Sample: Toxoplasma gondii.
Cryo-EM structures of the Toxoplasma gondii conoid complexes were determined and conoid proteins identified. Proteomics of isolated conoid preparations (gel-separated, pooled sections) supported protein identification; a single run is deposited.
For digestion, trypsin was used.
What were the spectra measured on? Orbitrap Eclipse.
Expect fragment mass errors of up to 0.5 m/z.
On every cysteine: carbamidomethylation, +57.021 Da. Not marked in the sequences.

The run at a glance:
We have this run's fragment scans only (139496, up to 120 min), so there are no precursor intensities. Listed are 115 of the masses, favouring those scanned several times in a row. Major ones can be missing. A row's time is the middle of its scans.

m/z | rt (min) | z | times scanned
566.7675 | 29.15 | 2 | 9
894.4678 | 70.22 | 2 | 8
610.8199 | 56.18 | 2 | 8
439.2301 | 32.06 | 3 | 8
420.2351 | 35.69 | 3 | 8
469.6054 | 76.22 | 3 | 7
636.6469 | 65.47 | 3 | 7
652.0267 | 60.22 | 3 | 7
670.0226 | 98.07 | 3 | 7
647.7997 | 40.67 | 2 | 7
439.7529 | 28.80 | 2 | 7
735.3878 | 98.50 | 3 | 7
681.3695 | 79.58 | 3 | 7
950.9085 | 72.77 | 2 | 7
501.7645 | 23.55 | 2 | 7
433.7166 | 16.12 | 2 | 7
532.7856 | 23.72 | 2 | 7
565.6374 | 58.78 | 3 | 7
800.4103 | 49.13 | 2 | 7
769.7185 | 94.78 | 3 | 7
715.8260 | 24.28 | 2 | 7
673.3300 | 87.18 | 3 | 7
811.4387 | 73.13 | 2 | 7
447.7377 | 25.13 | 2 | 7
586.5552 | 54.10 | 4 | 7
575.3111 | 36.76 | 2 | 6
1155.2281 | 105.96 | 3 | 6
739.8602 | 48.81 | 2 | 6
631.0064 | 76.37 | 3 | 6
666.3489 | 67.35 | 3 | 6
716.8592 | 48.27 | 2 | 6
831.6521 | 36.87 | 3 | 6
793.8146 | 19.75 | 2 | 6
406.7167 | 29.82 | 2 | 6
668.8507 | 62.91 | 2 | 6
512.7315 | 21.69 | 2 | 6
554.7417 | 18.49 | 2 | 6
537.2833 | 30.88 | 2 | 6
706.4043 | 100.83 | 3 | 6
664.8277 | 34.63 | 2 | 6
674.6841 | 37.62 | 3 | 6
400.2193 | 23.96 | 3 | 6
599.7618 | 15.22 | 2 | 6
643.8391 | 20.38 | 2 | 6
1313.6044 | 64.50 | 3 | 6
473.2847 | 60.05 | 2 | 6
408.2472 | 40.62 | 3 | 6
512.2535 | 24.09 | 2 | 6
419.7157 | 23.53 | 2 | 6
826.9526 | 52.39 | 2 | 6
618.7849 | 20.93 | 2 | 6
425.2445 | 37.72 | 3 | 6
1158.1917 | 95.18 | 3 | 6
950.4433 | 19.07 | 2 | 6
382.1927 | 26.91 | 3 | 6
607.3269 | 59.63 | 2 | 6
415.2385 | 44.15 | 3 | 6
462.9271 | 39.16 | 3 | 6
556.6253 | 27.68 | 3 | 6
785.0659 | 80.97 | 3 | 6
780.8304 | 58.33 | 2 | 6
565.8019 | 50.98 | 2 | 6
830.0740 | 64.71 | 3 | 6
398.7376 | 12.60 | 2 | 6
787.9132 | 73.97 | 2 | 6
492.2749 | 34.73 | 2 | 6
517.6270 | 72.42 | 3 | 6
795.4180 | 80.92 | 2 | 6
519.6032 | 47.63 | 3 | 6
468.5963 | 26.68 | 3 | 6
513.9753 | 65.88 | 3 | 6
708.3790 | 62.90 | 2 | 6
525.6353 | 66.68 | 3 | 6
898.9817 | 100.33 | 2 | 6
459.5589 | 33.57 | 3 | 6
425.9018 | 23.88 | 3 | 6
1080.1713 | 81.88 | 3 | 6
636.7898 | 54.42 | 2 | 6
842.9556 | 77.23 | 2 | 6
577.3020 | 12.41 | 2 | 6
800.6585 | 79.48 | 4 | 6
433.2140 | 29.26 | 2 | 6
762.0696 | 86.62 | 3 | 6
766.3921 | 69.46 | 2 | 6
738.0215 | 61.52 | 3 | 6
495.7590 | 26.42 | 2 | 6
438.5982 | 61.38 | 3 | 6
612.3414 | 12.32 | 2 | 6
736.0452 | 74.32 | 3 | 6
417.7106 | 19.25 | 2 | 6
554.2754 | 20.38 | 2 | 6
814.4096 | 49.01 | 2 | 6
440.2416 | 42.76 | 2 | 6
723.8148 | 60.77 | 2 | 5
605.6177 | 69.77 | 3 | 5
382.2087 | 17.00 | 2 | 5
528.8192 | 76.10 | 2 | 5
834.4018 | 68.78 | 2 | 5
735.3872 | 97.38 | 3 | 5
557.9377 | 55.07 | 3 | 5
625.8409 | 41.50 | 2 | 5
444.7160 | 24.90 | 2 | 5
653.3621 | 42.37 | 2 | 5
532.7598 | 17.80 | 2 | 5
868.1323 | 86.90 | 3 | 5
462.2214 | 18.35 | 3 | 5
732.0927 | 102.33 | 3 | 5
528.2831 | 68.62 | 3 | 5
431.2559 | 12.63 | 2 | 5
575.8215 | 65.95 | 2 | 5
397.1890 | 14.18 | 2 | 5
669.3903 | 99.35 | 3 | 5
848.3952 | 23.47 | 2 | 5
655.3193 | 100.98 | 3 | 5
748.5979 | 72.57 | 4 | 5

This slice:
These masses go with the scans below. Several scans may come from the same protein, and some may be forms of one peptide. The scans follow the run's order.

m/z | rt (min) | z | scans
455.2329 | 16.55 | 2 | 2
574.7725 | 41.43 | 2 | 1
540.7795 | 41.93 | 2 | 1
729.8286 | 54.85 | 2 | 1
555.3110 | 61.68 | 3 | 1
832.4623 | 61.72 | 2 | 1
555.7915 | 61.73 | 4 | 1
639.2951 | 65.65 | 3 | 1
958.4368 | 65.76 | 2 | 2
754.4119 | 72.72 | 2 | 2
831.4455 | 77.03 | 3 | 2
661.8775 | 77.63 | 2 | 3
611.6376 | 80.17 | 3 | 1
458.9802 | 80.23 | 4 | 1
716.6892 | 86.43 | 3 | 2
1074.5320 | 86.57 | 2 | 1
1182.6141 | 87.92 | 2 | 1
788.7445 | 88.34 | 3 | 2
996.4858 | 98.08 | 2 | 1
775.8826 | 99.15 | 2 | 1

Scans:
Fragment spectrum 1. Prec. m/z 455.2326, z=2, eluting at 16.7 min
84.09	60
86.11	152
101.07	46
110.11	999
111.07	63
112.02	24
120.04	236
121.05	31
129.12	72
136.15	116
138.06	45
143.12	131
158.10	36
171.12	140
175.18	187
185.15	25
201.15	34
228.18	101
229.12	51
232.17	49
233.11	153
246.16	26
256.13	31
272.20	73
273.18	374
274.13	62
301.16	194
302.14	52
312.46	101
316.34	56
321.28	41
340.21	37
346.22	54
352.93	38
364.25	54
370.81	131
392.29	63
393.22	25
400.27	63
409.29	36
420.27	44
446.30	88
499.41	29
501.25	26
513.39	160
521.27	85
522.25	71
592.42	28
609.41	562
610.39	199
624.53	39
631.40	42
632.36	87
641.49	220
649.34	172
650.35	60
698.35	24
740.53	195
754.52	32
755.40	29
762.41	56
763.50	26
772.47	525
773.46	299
Candidate: HYSLYAR
Confidence: 99%
Runners-up: none
Protein: Apicomplexan specific, related protein (TGME49_219500, S8FZF3)
Peak identities:
ion	m/z
y5	609.41
y6	772.47
a2	273.18
y6 M+1	773.46
y5 M+1	610.39
b2	301.16
y1	175.18
imm(L/I)	86.11
imm(Y)	136.15
y2-18	228.18
precursor-18^2	446.30
y3-17	392.29
y1-17	158.10
y3	409.29
y6-18	754.52
y5-17	592.42
b4	501.25
y2	246.16

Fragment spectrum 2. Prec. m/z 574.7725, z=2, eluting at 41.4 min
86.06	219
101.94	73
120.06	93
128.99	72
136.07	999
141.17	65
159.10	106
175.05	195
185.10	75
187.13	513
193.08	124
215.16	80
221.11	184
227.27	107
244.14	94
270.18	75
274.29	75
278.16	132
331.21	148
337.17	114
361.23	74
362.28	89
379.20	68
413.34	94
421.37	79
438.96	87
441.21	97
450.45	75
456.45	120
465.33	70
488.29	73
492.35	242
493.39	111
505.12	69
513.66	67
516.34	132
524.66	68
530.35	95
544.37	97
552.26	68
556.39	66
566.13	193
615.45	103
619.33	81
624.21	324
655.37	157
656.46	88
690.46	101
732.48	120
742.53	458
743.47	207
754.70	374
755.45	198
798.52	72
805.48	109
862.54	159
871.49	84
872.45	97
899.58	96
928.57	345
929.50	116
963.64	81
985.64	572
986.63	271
Candidate: YGGESYAFVR
Confidence: 99%
Runners-up: none
Protein: Chaperonin GroS protein (TGME49_273960, S8EZ13)
Peak identities:
ion	m/z
y9	985.64
y6	742.53
y8	928.57
y9 M+1	986.63
y4	492.35
y6 M+1	743.47
y1	175.05
precursor-18^2	566.13
b2	221.11
y5	655.37
b3	278.16
a2	193.08
y8 M+1	929.50
imm(F)	120.06
y5 M+1	656.46
y7	871.49
y3	421.37
y2	274.29
a4	379.20

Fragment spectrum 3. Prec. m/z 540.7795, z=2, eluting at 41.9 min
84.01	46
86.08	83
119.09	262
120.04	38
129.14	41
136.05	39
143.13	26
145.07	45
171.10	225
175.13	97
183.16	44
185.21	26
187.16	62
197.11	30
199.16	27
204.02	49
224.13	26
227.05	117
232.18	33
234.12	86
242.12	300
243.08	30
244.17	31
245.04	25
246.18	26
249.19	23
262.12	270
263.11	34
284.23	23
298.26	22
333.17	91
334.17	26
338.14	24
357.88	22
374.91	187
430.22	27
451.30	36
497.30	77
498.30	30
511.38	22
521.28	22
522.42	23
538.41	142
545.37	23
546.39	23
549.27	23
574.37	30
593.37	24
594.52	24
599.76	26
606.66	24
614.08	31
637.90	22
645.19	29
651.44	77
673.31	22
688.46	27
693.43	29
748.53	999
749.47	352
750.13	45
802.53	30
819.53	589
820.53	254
Candidate: TCAPISLYR
Confidence: 99%
Runners-up: none
Protein: Apicomplexan specific, related protein (TGME49_219500, S8FZF3)
Peak identities:
ion	m/z
y6	748.53
y7	819.53
y6 M+1	749.47
b2	262.12
y7 M+1	820.53
y6^2	374.91
y4	538.41
y1	175.13
b3	333.17
a2	234.12
imm(L/I)	86.08
y5	651.44
imm(Y)	136.05
y3	451.30
b2-18	244.17
y7-17	802.53
b4	430.22
y2	338.14
y4-17	521.28

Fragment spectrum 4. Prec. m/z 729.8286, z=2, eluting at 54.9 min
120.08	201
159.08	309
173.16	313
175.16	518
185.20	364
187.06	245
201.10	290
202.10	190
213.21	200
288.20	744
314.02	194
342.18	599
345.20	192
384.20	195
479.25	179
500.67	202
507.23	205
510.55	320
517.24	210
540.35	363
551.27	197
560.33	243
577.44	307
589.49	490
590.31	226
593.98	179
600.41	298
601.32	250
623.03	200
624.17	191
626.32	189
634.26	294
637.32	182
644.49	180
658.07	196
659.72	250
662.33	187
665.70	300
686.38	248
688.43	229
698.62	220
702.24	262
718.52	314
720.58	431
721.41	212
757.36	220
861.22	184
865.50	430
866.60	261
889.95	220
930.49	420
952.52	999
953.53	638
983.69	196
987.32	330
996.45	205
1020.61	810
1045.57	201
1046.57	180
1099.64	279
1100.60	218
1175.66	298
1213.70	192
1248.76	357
Candidate: SASNFSFEGEDIR
Confidence: 99%
Runners-up: none
Protein: Chaperonin GroS protein (TGME49_273960, S8EZ13)
Peak identities:
ion	m/z
y8	952.52
y2	288.20
y8 M+1	953.53
b4-18	342.18
y1	175.16
y5	589.49
precursor-18^2	720.58
y7	865.50
y6	718.52
b2	159.08
y9	1099.64
y7 M+1	866.60
y12^2	686.38
y5 M+1	590.31
y9 M+1	1100.60
b5	507.23
imm(F)	120.08
y10	1213.70
a5	479.25

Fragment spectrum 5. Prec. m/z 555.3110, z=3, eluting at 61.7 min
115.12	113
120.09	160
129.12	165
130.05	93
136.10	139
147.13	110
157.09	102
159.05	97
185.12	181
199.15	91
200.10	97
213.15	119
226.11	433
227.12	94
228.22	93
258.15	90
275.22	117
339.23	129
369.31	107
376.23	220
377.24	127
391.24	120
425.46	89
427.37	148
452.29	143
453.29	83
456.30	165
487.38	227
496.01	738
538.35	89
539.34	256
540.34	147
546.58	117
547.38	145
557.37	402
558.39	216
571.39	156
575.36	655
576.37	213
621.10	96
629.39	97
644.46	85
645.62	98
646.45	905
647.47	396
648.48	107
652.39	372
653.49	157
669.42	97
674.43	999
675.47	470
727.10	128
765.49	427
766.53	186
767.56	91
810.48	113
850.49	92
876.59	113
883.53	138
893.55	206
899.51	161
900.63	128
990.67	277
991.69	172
Candidate: RFSPSVPQLLYTQK
Confidence: 99%
Runners-up: none
Protein: Apicomplexan specific, related protein (TGME49_219500, S8FZF3)
Peak identities:
ion	m/z
b6	674.43
a6	646.45
y8^2	496.01
b5	575.36
b6 M+1	675.47
y6	765.49
b5-18	557.37
y5	652.39
y8	990.67
y4	539.34
y3	376.23
b5 M+1	576.37
y7	893.55
y6 M+1	766.53
y8 M+1	991.69
a1 or y1-18	129.12
b8	899.51
imm(F)	120.09
y5 M+1	653.49
a5	547.38
imm(Y)	136.10
b3	391.24
y2	275.22
y1	147.13
y2-17	258.15

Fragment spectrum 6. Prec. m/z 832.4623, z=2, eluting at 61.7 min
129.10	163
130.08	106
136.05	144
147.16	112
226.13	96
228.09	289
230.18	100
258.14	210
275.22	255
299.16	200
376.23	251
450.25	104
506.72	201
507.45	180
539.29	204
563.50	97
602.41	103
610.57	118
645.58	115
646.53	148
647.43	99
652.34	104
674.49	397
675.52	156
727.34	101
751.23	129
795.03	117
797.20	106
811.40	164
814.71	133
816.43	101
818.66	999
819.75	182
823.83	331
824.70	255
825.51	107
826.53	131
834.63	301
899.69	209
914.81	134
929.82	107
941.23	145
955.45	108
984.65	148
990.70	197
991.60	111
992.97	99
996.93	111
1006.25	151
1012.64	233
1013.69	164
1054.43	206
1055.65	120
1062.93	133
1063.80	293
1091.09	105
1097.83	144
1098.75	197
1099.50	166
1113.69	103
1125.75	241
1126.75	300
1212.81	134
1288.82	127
The same neutral mass as scan 5, at another charge and at about the same time. Recurring here: scan 5's b6, b8, y1, y2, y3, y4, y5 and y8.
Candidate: RFSPSVPQLLYTQK
Confidence: 99%
Runners-up: none
Protein: Apicomplexan specific, related protein (TGME49_219500, S8FZF3)
Peak identities:
ion	m/z
b6	674.49
precursor-18^2	823.83
y2	275.22
y3	376.23
b10	1125.75
b9	1012.64
b8	899.69
y4	539.29
y8	990.70
b9 M+1	1013.69
y1-18 or a1	129.10
b6 M+1	675.52
a6	646.53
a9	984.65
imm(Y)	136.05
b11	1288.82
y1	147.16
y8 M+1	991.60
y5	652.34

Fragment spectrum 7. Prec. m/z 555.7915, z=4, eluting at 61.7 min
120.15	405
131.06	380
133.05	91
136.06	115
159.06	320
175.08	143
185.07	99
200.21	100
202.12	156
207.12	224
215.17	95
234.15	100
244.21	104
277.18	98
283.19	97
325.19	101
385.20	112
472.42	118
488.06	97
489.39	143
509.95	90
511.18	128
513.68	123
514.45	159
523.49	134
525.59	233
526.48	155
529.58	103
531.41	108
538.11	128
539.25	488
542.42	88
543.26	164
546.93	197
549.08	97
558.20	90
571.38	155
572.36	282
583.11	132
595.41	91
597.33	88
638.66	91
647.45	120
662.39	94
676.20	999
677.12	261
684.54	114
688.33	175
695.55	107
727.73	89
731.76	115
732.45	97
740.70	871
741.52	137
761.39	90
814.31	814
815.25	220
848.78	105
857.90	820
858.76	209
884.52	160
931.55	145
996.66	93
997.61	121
Candidate: SASNFSFEGEDIRGPIKPLR
Confidence: 99%
Runners-up: none
Protein: Chaperonin GroS protein (TGME49_273960, S8EZ13)
Peak identities:
ion	m/z
y12^2	676.20
y13^2	740.70
y15^2	857.90
y14^2	814.31
imm(F)	120.15
a2	131.06
b2	159.06
y9^2	525.59
y18^3	688.33
y14^3	543.26
y1	175.08
y10^2	583.11
y11^2	647.45
y3	385.20

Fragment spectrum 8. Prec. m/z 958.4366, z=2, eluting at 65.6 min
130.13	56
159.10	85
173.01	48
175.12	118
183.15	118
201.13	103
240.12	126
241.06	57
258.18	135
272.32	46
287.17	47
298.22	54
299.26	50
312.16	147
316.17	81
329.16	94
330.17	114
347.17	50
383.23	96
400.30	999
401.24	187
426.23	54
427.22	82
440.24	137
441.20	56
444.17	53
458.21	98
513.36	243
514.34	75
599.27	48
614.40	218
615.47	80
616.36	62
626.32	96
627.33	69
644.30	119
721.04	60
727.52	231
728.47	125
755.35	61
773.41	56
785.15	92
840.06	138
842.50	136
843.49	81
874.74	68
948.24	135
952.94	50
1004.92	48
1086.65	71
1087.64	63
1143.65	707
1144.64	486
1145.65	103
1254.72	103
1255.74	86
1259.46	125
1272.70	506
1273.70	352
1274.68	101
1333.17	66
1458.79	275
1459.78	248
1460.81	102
Candidate: EAEQWEGEDDLTLPQR
Confidence: 99%
Runners-up: none
Protein: Apicomplexan specific, related protein (TGME49_219500, S8FZF3)
Peak identities:
ion	m/z
y3	400.30
y10	1143.65
y11	1272.70
y10 M+1	1144.64
y11 M+1	1273.70
y12	1458.79
y12 M+1	1459.78
y4	513.36
y6	727.52
y5	614.40
y3 M+1	401.24
b3-18	312.16
b4-18	440.24
y7	842.50
y6 M+1	728.47
b5	644.30
b2-18	183.15
y1	175.12
b3	330.17
b2	201.13
y11-18	1254.72
b4	458.21
y3-17	383.23
b5-18	626.32
y13-18^2	785.15
y11-18 M+1	1255.74
imm(W)	159.10
y7 M+1	843.49
y5 M+1	615.47
y4 M+1	514.34
y9	1086.65
b6-18	755.35
y12-18^2	721.04
b6	773.41
a2	173.01

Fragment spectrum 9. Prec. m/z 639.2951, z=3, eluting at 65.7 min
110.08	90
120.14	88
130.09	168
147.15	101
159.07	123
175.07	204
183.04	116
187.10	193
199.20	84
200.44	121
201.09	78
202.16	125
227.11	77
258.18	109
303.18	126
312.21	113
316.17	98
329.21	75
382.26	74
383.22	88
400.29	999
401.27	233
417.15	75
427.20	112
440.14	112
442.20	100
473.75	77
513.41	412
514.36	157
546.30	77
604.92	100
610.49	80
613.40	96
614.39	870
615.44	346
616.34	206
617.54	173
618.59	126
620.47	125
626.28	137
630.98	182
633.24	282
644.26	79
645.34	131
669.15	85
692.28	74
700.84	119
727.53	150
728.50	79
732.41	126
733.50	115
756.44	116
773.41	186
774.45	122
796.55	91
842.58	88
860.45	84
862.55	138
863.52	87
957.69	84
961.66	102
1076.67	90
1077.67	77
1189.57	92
The same neutral mass as scan 8, in a different charge state and at about the same time. Recurring here: that scan's b5, b6, y1, y3, y4, y5, y6 and y7.
Candidate: EAEQWEGEDDLTLPQR
Confidence: 99%
Runners-up: none
Protein: Apicomplexan specific, related protein (TGME49_219500, S8FZF3)
Peak identities:
ion	m/z
y3	400.29
y5	614.39
y4	513.41
y5 M+1	615.44
y3 M+1	401.27
y1	175.07
b6	773.41
y4 M+1	514.36
y6	727.53
b15-18^2	862.55
b5-18	626.28
y2	303.18
imm(W)	159.07
b2-18	183.04
b3-18	312.21
b4-18	440.14
b10	1189.57
y7	842.58
y3-17	383.22
y8	957.69
b5	644.26
y6 M+1	728.50
b2	201.09
y3-18	382.26

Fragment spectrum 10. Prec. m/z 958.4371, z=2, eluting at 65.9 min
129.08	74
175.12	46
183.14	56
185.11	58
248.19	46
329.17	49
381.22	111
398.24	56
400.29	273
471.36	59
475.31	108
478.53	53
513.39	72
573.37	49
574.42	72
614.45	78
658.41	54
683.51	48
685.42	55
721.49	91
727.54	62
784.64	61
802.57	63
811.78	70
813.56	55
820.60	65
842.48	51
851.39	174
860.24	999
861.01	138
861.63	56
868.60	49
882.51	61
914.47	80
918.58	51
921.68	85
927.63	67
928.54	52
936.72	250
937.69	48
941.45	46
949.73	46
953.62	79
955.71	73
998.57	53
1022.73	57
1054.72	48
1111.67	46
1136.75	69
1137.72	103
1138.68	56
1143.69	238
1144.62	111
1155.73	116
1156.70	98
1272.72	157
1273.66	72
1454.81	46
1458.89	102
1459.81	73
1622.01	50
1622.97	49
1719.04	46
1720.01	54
The same precursor as scan 8 and at about the same time. The peaks in common include that scan's y3, y4, y5, y6, y7, y10, y11 and y12.
Candidate: EAEQWEGEDDLTLPQR
Confidence: 99%
Runners-up: none
Protein: Apicomplexan specific, related protein (TGME49_219500, S8FZF3)
Peak identities:
ion	m/z
y3	400.29
y10	1143.69
y11	1272.72
y10 M+1	1144.62
y12	1458.89
y5	614.45
y12 M+1	1459.81
y11 M+1	1273.66
y4	513.39
a7	802.57
y6	727.54
b2-18	183.14
y7	842.48
precursor-18^2	949.73
y1	175.12
b8-18	941.45

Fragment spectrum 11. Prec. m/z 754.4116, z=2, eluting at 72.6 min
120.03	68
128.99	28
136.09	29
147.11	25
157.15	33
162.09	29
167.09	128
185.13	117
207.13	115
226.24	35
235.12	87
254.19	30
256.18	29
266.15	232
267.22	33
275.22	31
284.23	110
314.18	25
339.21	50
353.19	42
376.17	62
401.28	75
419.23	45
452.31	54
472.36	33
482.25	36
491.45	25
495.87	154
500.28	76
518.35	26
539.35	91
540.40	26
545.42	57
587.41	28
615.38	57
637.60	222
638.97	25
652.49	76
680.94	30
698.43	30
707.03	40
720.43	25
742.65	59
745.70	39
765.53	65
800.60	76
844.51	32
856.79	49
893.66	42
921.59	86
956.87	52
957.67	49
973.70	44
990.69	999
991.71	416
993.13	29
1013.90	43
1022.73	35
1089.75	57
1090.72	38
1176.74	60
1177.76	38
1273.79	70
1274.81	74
Relative to scan 6, the neutral mass is about 156.10 Da lighter. Recurring here: scan 6's y1, y2, y3, y4, y5 and y8. Moved by the same mass: that scan's b6 to 518.35 (b5 here).
Candidate: FSPSVPQLLYTQK
Confidence: 99%
Runners-up: none
Protein: Apicomplexan specific, related protein (TGME49_219500, S8FZF3)
Peak identities:
ion	m/z
y8	990.69
y8 M+1	991.71
y11^2	637.60
y8^2	495.87
a2	207.13
y4	539.35
b2	235.12
b5-18	500.28
y5	652.49
b4-18	401.28
y11	1273.79
y6	765.53
y3	376.17
y10	1176.74
y9^2	545.42
b6	615.38
y9	1089.75
b4	419.23
y7	893.66
y10 M+1	1177.76
y9 M+1	1090.72
y2	275.22
y12^2	680.94
imm(Y)	136.09
a6	587.41
b5	518.35
y4 M+1	540.40
y1	147.11
b3-18	314.18

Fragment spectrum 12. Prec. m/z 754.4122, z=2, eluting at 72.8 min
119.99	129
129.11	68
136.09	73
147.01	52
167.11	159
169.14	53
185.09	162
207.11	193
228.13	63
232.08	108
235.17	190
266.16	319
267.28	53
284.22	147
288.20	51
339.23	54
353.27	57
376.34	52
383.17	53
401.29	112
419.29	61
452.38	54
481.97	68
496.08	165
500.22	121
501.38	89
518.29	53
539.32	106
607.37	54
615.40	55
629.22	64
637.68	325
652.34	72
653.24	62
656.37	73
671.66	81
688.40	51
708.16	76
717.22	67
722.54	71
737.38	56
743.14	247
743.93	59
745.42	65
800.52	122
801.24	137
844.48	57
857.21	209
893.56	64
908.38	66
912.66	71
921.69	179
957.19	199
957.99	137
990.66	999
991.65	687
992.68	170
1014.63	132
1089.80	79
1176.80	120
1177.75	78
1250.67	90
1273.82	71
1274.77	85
Same precursor as scan 11 and at about the same time. Recurring here: scan 11's y5, y7, y8, y8^2, y9, y10, y11 and y11^2.
Candidate: FSPSVPQLLYTQK
Confidence: 99%
Runners-up: none
Protein: Apicomplexan specific, related protein (TGME49_219500, S8FZF3)
Peak identities:
ion	m/z
y8	990.66
y8 M+1	991.65
y11^2	637.68
a2	207.11
b2	235.17
y8^2	496.08
b5-18	500.22
y10	1176.80
b4-18	401.29
y4	539.32
y9	1089.80
y10 M+1	1177.75
imm(Y)	136.09
y5	652.34
y11	1273.82
y1-18	129.11
precursor-18^2	745.42
y7	893.56
b4	419.29
b6	615.40
b5	518.29
y3	376.34

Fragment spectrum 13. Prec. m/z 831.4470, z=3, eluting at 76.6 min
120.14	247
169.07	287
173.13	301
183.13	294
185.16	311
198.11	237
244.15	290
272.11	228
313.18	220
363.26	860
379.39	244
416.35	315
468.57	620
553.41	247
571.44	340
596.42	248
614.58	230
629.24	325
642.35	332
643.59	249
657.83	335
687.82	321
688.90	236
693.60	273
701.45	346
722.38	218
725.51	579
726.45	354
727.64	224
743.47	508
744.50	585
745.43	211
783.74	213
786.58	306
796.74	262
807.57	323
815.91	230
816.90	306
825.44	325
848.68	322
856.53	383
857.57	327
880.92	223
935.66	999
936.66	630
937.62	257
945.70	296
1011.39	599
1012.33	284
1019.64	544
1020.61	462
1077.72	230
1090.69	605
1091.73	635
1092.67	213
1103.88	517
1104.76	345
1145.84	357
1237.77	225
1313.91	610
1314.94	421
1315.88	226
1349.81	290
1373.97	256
Candidate: GASAGQSSSEFVAPAPLPLPPDLRK
Confidence: 90%
Runners-up: none
Protein: Apicomplexan specific, related protein (TGME49_219500, S8FZF3)
Peak identities:
ion	m/z
y8	935.66
y6^2	363.26
y8 M+1	936.66
y8^2	468.57
y12	1313.91
y19^2	1011.39
y6	725.51
y21^2	1103.88
y12 M+1	1314.94
y10	1145.84
y6 M+1	726.45
y12^2	657.83
y3	416.35
imm(F)	120.14
b3-18	198.11
y15^2	815.91
y16^2	880.92

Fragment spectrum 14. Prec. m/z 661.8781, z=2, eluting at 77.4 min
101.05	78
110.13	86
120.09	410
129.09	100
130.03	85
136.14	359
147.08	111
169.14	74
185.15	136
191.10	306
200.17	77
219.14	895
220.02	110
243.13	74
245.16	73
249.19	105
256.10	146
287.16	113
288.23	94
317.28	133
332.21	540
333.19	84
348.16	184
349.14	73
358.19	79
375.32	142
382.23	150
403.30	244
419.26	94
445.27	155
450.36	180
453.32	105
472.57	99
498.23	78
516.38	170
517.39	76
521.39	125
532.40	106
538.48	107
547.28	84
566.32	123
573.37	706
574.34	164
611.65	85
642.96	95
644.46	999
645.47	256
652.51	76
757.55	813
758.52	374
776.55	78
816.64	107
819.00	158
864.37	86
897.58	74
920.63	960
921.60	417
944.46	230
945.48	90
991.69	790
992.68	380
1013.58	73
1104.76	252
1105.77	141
Candidate: FALAYLAGAQGLK
Confidence: 99%
Runners-up: none
Protein: Apicomplexan specific, related protein (TGME49_219500, S8FZF3)
Peak identities:
ion	m/z
y7	644.46
y9	920.63
b2	219.14
y8	757.55
y10	991.69
y6	573.37
b3	332.21
y9 M+1	921.60
y10 M+1	992.68
y8 M+1	758.52
imm(Y)	136.14
a2	191.10
y7 M+1	645.47
y11	1104.76
b4	403.30
y5	516.38
y6 M+1	574.34
y4	445.27
a4	375.32
y11 M+1	1105.77
y3	317.28
b5	566.32
y6^2	287.16
y1	147.08
y1-18	129.09
y5-18	498.23
y5 M+1	517.39
y2-17	243.13

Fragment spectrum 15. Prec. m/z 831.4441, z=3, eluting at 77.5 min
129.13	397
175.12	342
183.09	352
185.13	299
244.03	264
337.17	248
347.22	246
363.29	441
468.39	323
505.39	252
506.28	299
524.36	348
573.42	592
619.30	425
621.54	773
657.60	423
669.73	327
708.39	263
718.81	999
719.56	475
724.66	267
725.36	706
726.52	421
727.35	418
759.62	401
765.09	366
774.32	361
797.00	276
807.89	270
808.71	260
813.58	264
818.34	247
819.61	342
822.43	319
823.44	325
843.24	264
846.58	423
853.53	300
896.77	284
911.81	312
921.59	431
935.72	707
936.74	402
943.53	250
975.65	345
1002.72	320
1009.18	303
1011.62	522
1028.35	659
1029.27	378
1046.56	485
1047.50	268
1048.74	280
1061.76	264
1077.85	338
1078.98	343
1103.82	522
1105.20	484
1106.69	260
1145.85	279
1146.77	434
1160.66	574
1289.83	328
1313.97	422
Same precursor as scan 13. Recurring here: that scan's y6, y8, y10, y12, y12^2 and y21^2.
Candidate: GASAGQSSSEFVAPAPLPLPPDLRK
Confidence: 90%
Runners-up: none
Protein: Apicomplexan specific, related protein (TGME49_219500, S8FZF3)
Peak identities:
ion	m/z
y8	935.72
y6	725.36
y21^2	1103.82
y12^2	657.60
y12	1313.97
y6 M+1	726.52
y8 M+1	936.74
b2	129.13
y9	1048.74
y10	1145.85
y6-17	708.39
b11^2	505.39

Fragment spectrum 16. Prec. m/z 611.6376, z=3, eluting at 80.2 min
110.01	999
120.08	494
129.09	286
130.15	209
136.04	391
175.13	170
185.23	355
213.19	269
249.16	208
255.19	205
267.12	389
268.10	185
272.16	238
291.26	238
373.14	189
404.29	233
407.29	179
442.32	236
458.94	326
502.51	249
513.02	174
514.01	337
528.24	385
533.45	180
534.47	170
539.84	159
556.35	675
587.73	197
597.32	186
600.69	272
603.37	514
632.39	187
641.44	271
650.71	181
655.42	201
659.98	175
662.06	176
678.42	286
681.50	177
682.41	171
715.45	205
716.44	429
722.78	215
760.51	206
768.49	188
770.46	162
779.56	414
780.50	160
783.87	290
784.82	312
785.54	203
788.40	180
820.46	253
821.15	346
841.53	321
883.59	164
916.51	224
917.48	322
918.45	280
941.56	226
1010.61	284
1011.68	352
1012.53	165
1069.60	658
Candidate: HEGFGLFEHFVELGSK
Confidence: 99%
Runners-up: none
Protein: Apicomplexan specific, related protein (TGME49_219500, S8FZF3)
Peak identities:
ion	m/z
imm(H)	110.01
imm(F)	120.08
y7	779.56
b2	267.12
b5	528.24
y8^2	458.94
b8	917.48
y14^2	783.87
b6	641.44
y3	291.26
y4	404.29
y8	916.51
b2-18	249.16
b12^2	715.45
y6	632.39
y5	533.45
b7	788.40
b7-18	770.46
y7 M+1	780.50

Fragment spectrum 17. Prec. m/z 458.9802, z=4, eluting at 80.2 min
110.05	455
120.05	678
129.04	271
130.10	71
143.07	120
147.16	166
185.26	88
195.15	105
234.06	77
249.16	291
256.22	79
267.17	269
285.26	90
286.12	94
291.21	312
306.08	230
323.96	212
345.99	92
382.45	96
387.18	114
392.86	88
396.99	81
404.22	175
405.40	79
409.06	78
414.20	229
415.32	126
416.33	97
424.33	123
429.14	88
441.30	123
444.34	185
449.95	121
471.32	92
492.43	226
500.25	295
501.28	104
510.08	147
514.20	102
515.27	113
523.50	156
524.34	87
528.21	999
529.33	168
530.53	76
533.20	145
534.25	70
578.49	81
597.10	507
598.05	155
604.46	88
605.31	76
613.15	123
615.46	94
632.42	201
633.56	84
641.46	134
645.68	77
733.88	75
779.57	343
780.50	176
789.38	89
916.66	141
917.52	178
The same neutral mass as scan 16, at another charge and at about the same time. The peaks in common include that scan's b6, b8, y3, y4, y5, y6, y7 and y8.
Candidate: HEGFGLFEHFVELGSK
Confidence: 99%
Runners-up: none
Protein: Apicomplexan specific, related protein (TGME49_219500, S8FZF3)
Peak identities:
ion	m/z
b5 or b9^2	528.21
imm(F)	120.05
y10^2	597.10
imm(H)	110.05
y7	779.57
y3	291.21
b2-18	249.16
b2	267.17
y6	632.42
b8	917.52
y7 M+1	780.50
y4	404.22
y1	147.16
y9^2	523.50
y5	533.20
y8	916.66
b6	641.46
b4	471.32
y6 M+1	633.56
y2	234.06

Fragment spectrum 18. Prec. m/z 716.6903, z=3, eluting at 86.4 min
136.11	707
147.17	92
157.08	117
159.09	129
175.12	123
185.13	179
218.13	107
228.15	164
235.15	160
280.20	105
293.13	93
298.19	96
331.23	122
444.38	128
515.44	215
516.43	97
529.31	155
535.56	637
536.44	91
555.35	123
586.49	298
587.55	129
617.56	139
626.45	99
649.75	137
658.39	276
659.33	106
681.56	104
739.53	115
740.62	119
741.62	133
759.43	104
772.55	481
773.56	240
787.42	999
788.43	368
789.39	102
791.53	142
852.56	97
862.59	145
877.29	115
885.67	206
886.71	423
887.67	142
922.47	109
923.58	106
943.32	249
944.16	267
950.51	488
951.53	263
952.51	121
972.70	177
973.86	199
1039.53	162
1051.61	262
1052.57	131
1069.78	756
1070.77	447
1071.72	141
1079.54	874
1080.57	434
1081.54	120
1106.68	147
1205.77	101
Candidate: RGGEEEEYEPSLWAALLAK
Confidence: 99%
Runners-up: none
Protein: Apicomplexan specific, related protein (TGME49_219500, S8FZF3)
Peak identities:
ion	m/z
b7	787.42
b9	1079.54
y10	1069.78
imm(Y)	136.11
y10^2	535.56
b8	950.51
y7	772.55
y10 M+1	1070.77
b9 M+1	1080.57
b7 M+1	788.43
y6	586.49
b6	658.39
b8 M+1	951.53
y7 M+1	773.56
y5	515.44
y8	885.67
y9	972.70
b5	529.31
imm(W)	159.09
y6 M+1	587.55
y4	444.38
y3	331.23
a8	922.47
y2	218.13
b6 M+1	659.33
a7	759.43
y12^2	681.56
y5 M+1	516.43
y1	147.17

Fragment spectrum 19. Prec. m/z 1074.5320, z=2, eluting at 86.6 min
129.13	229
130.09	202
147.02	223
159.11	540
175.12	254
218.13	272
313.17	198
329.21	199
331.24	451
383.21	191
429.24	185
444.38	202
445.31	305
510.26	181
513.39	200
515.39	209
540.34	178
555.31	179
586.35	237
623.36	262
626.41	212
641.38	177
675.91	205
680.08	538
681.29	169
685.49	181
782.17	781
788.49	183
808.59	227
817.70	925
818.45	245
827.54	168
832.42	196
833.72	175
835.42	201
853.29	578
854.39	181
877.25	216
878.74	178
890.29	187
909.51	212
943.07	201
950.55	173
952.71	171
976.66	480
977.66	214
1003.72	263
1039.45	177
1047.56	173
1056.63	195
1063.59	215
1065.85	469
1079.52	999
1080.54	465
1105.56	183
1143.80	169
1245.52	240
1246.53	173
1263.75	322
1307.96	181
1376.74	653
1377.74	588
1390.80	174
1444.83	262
Same neutral mass as scan 18, in a different charge state and at about the same time. The peaks in common include scan 18's b8, b9, y1, y2, y3, y4, y5 and y6.
Candidate: RGGEEEEYEPSLWAALLAK
Confidence: 99%
Runners-up: none
Protein: Apicomplexan specific, related protein (TGME49_219500, S8FZF3)
Peak identities:
ion	m/z
b9	1079.52
b14^2	817.70
b13^2	782.17
b12	1376.74
b12 M+1	1377.74
imm(W)	159.11
precursor-18^2	1065.85
b9 M+1	1080.54
y3	331.24
b11	1263.75
y2	218.13
b11-18	1245.52
y6	586.35
a1 or y1-18	129.13
y1	147.02
b16^2	909.51
y5	515.39
y4	444.38
y3-18	313.17
b4-17	383.21
b9^2	540.34
b6-17	641.38
b8	950.55

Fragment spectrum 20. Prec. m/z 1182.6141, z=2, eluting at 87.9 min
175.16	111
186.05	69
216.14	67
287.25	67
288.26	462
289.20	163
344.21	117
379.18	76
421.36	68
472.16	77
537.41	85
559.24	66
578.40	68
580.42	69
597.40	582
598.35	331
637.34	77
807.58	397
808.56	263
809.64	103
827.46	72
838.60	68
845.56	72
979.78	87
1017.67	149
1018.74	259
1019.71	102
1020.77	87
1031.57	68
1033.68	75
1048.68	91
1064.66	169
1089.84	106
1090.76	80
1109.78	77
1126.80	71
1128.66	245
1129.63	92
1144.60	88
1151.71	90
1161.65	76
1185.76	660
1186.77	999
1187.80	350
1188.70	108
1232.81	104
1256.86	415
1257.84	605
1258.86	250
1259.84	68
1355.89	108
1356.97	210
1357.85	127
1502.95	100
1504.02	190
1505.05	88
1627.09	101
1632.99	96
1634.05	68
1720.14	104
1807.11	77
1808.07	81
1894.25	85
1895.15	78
Relative to scan 15, the neutral mass is about 128.10 Da lighter. Shifted by that mass: that scan's y6 to 597.40 (y5 here), y8 to 807.58 (y7 here), y10 to 1017.67 (y9 here), y12 to 1185.76 (y11 here).
Candidate: GASAGQSSSEFVAPAPLPLPPDLR
Confidence: 99%
Runners-up: none
Protein: Apicomplexan specific, related protein (TGME49_219500, S8FZF3)
Peak identities:
ion	m/z
y11	1185.76
y5	597.40
y2	288.26
y12	1256.86
y7	807.58
y7 M+1	808.56
y9	1017.67
b5	344.21
y1	175.16
y13	1355.89
y14	1502.95
y22-18^2	1109.78
b6	472.16
b13-18	1161.65
b10-17	845.56
y5-17	580.42
b3	216.14
b4	287.25
b7	559.24

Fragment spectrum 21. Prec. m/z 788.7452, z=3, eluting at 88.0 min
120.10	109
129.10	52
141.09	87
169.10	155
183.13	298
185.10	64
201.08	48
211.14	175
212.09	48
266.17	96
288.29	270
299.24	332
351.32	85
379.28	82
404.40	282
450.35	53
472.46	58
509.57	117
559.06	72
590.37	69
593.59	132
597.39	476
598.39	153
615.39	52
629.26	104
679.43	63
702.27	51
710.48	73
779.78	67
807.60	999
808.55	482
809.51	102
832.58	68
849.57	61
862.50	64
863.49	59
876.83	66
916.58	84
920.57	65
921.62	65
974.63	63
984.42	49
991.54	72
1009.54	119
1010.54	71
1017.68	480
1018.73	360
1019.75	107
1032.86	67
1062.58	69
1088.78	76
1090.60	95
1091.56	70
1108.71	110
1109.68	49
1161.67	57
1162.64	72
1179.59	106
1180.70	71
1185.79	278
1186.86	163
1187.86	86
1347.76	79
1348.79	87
Same neutral mass as scan 20, in a different charge state and at about the same time. The peaks in common include that scan's y2, y5, y7, y9 and y11.
Candidate: GASAGQSSSEFVAPAPLPLPPDLR
Confidence: 99%
Runners-up: none
Protein: Apicomplexan specific, related protein (TGME49_219500, S8FZF3)
Peak identities:
ion	m/z
y7	807.60
y7 M+1	808.55
y9	1017.68
y5	597.39
y9 M+1	1018.73
y5^2	299.24
y7^2	404.40
y11	1185.79
y2	288.29
y11 M+1	1186.86
y5 M+1	598.39
y11^2	593.59
b11	1009.54
y9^2	509.57
b12	1108.71
imm(F)	120.10
b13	1179.59
y12^2 or b8-17	629.26
b12-18	1090.60
b15	1347.76
y10	1088.78
y6	710.48
b11-18	991.54
b13-17	1162.64
b13 M+1	1180.70
b11 M+1	1010.54
b13^2	590.37
y8	920.57
b10	862.50
b13-18	1161.67
b2	129.10

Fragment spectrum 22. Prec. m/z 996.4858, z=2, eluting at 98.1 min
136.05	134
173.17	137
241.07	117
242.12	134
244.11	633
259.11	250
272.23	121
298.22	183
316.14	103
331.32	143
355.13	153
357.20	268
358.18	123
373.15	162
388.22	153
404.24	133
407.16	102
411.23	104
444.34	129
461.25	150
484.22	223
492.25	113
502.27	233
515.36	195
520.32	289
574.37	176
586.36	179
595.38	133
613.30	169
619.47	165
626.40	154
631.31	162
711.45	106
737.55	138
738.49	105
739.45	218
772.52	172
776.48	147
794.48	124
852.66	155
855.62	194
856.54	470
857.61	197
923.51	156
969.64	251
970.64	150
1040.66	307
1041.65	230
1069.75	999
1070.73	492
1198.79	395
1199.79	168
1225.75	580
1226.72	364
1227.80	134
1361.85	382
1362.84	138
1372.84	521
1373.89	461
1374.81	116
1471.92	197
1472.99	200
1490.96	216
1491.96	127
Against scan 18, this peptide measures about 156.09 Da lighter. Shared peaks include scan 18's y3, y4, y5, y6, y7 and y10. Shifted by that mass: scan 18's b5 to 373.15 (b4 here), b6 to 502.27 (b5 here), b7 to 631.31 (b6 here), b8 to 794.48 (b7 here), b9 to 923.51 (b8 here).
Candidate: GGEEEEYEPSLWAALLAK
Confidence: 99%
Runners-up: none
Protein: Apicomplexan specific, related protein (TGME49_219500, S8FZF3)
Peak identities:
ion	m/z
y10	1069.75
b3	244.11
y10 M+1	1070.73
y11	1198.79
y12	1361.85
b5	502.27
b5-18	484.22
y13	1490.96
y5	515.36
y6	586.36
y7	772.52
b6-18	613.30
y11 M+1	1199.79
b4	373.15
b6	631.31
b8	923.51
b4-18	355.13
y3	331.32
y12 M+1	1362.84
imm(Y)	136.05
y4	444.34
y13 M+1	1491.96
b7	794.48

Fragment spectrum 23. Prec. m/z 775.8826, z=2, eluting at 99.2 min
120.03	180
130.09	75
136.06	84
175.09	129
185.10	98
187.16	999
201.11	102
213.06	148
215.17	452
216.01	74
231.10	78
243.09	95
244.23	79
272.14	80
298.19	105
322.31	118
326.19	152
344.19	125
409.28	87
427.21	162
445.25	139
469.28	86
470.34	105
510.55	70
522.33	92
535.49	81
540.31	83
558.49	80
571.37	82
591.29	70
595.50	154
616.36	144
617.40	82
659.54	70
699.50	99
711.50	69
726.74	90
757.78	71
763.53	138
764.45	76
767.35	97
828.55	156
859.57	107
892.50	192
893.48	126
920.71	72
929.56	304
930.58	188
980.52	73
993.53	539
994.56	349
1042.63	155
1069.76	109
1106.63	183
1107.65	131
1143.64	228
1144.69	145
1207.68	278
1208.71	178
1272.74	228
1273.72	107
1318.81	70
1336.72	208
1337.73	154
Candidate: TLETLTEM[+15.9949]FFFR
Confidence: 99%
Runners-up: none
Protein: Apicomplexan specific, related protein (TGME49_219500, S8FZF3)
Peak identities:
ion	m/z
a2	187.16
y7	993.53
b2	215.17
y7 M+1	994.56
y9	1207.68
y10	1336.72
y6	892.50
y8	1106.63
imm(F)	120.03
y9 M+1	1208.71
b4-18	427.21
y9-18^2	595.50
y10 M+1	1337.73
b3-18	326.19
y4	616.36
b4	445.25
y5	763.53
y8 M+1	1107.65
y1	175.09
y6 M+1	893.48
b3	344.19
y2	322.31
y3	469.28
b5-18	540.31
b5	558.49
y5 M+1	764.45
b6	659.54
y10-18	1318.81

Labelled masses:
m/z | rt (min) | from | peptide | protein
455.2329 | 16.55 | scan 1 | HYSLYAR | Apicomplexan specific, related protein (S8FZF3)
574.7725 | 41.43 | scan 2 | YGGESYAFVR | Chaperonin GroS protein (S8EZ13)
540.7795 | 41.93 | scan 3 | TCAPISLYR | Apicomplexan specific, related protein (S8FZF3)
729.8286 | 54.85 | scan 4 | SASNFSFEGEDIR | Chaperonin GroS protein (S8EZ13)
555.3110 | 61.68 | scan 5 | RFSPSVPQLLYTQK | Apicomplexan specific, related protein (S8FZF3)
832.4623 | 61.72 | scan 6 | RFSPSVPQLLYTQK | Apicomplexan specific, related protein (S8FZF3)
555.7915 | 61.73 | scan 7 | SASNFSFEGEDIRGPIKPLR | Chaperonin GroS protein (S8EZ13)
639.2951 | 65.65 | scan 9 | EAEQWEGEDDLTLPQR | Apicomplexan specific, related protein (S8FZF3)
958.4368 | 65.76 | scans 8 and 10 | EAEQWEGEDDLTLPQR | Apicomplexan specific, related protein (S8FZF3)
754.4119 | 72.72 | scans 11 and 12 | FSPSVPQLLYTQK | Apicomplexan specific, related protein (S8FZF3)
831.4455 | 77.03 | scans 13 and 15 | GASAGQSSSEFVAPAPLPLPPDLRK | Apicomplexan specific, related protein (S8FZF3)
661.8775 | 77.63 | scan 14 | FALAYLAGAQGLK | Apicomplexan specific, related protein (S8FZF3)
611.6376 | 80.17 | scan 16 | HEGFGLFEHFVELGSK | Apicomplexan specific, related protein (S8FZF3)
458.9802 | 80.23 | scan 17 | HEGFGLFEHFVELGSK | Apicomplexan specific, related protein (S8FZF3)
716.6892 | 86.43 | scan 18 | RGGEEEEYEPSLWAALLAK | Apicomplexan specific, related protein (S8FZF3)
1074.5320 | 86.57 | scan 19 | RGGEEEEYEPSLWAALLAK | Apicomplexan specific, related protein (S8FZF3)
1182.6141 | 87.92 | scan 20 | GASAGQSSSEFVAPAPLPLPPDLR | Apicomplexan specific, related protein (S8FZF3)
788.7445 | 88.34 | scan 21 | GASAGQSSSEFVAPAPLPLPPDLR | Apicomplexan specific, related protein (S8FZF3)
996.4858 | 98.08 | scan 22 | GGEEEEYEPSLWAALLAK | Apicomplexan specific, related protein (S8FZF3)
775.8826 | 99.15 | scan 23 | TLETLTEM[+15.9949]FFFR | Apicomplexan specific, related protein (S8FZF3)

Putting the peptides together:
- Scans 1, 3, 5, 6, 8, 9, 10, 11, 12, 13, 14, 15, 16, 17, 18, 19, 20, 21, 22 and 23: 12 peptides of Apicomplexan specific, related protein (TGME49_219500, S8FZF3). These scans cover residues 31-65, 114-187 and 192-213 of its 628 residues.
- Scans 2, 4 and 7: 3 peptides of Chaperonin GroS protein (TGME49_273960, S8EZ13). These scans cover residues 155-174 and 357-366 of its 374 residues.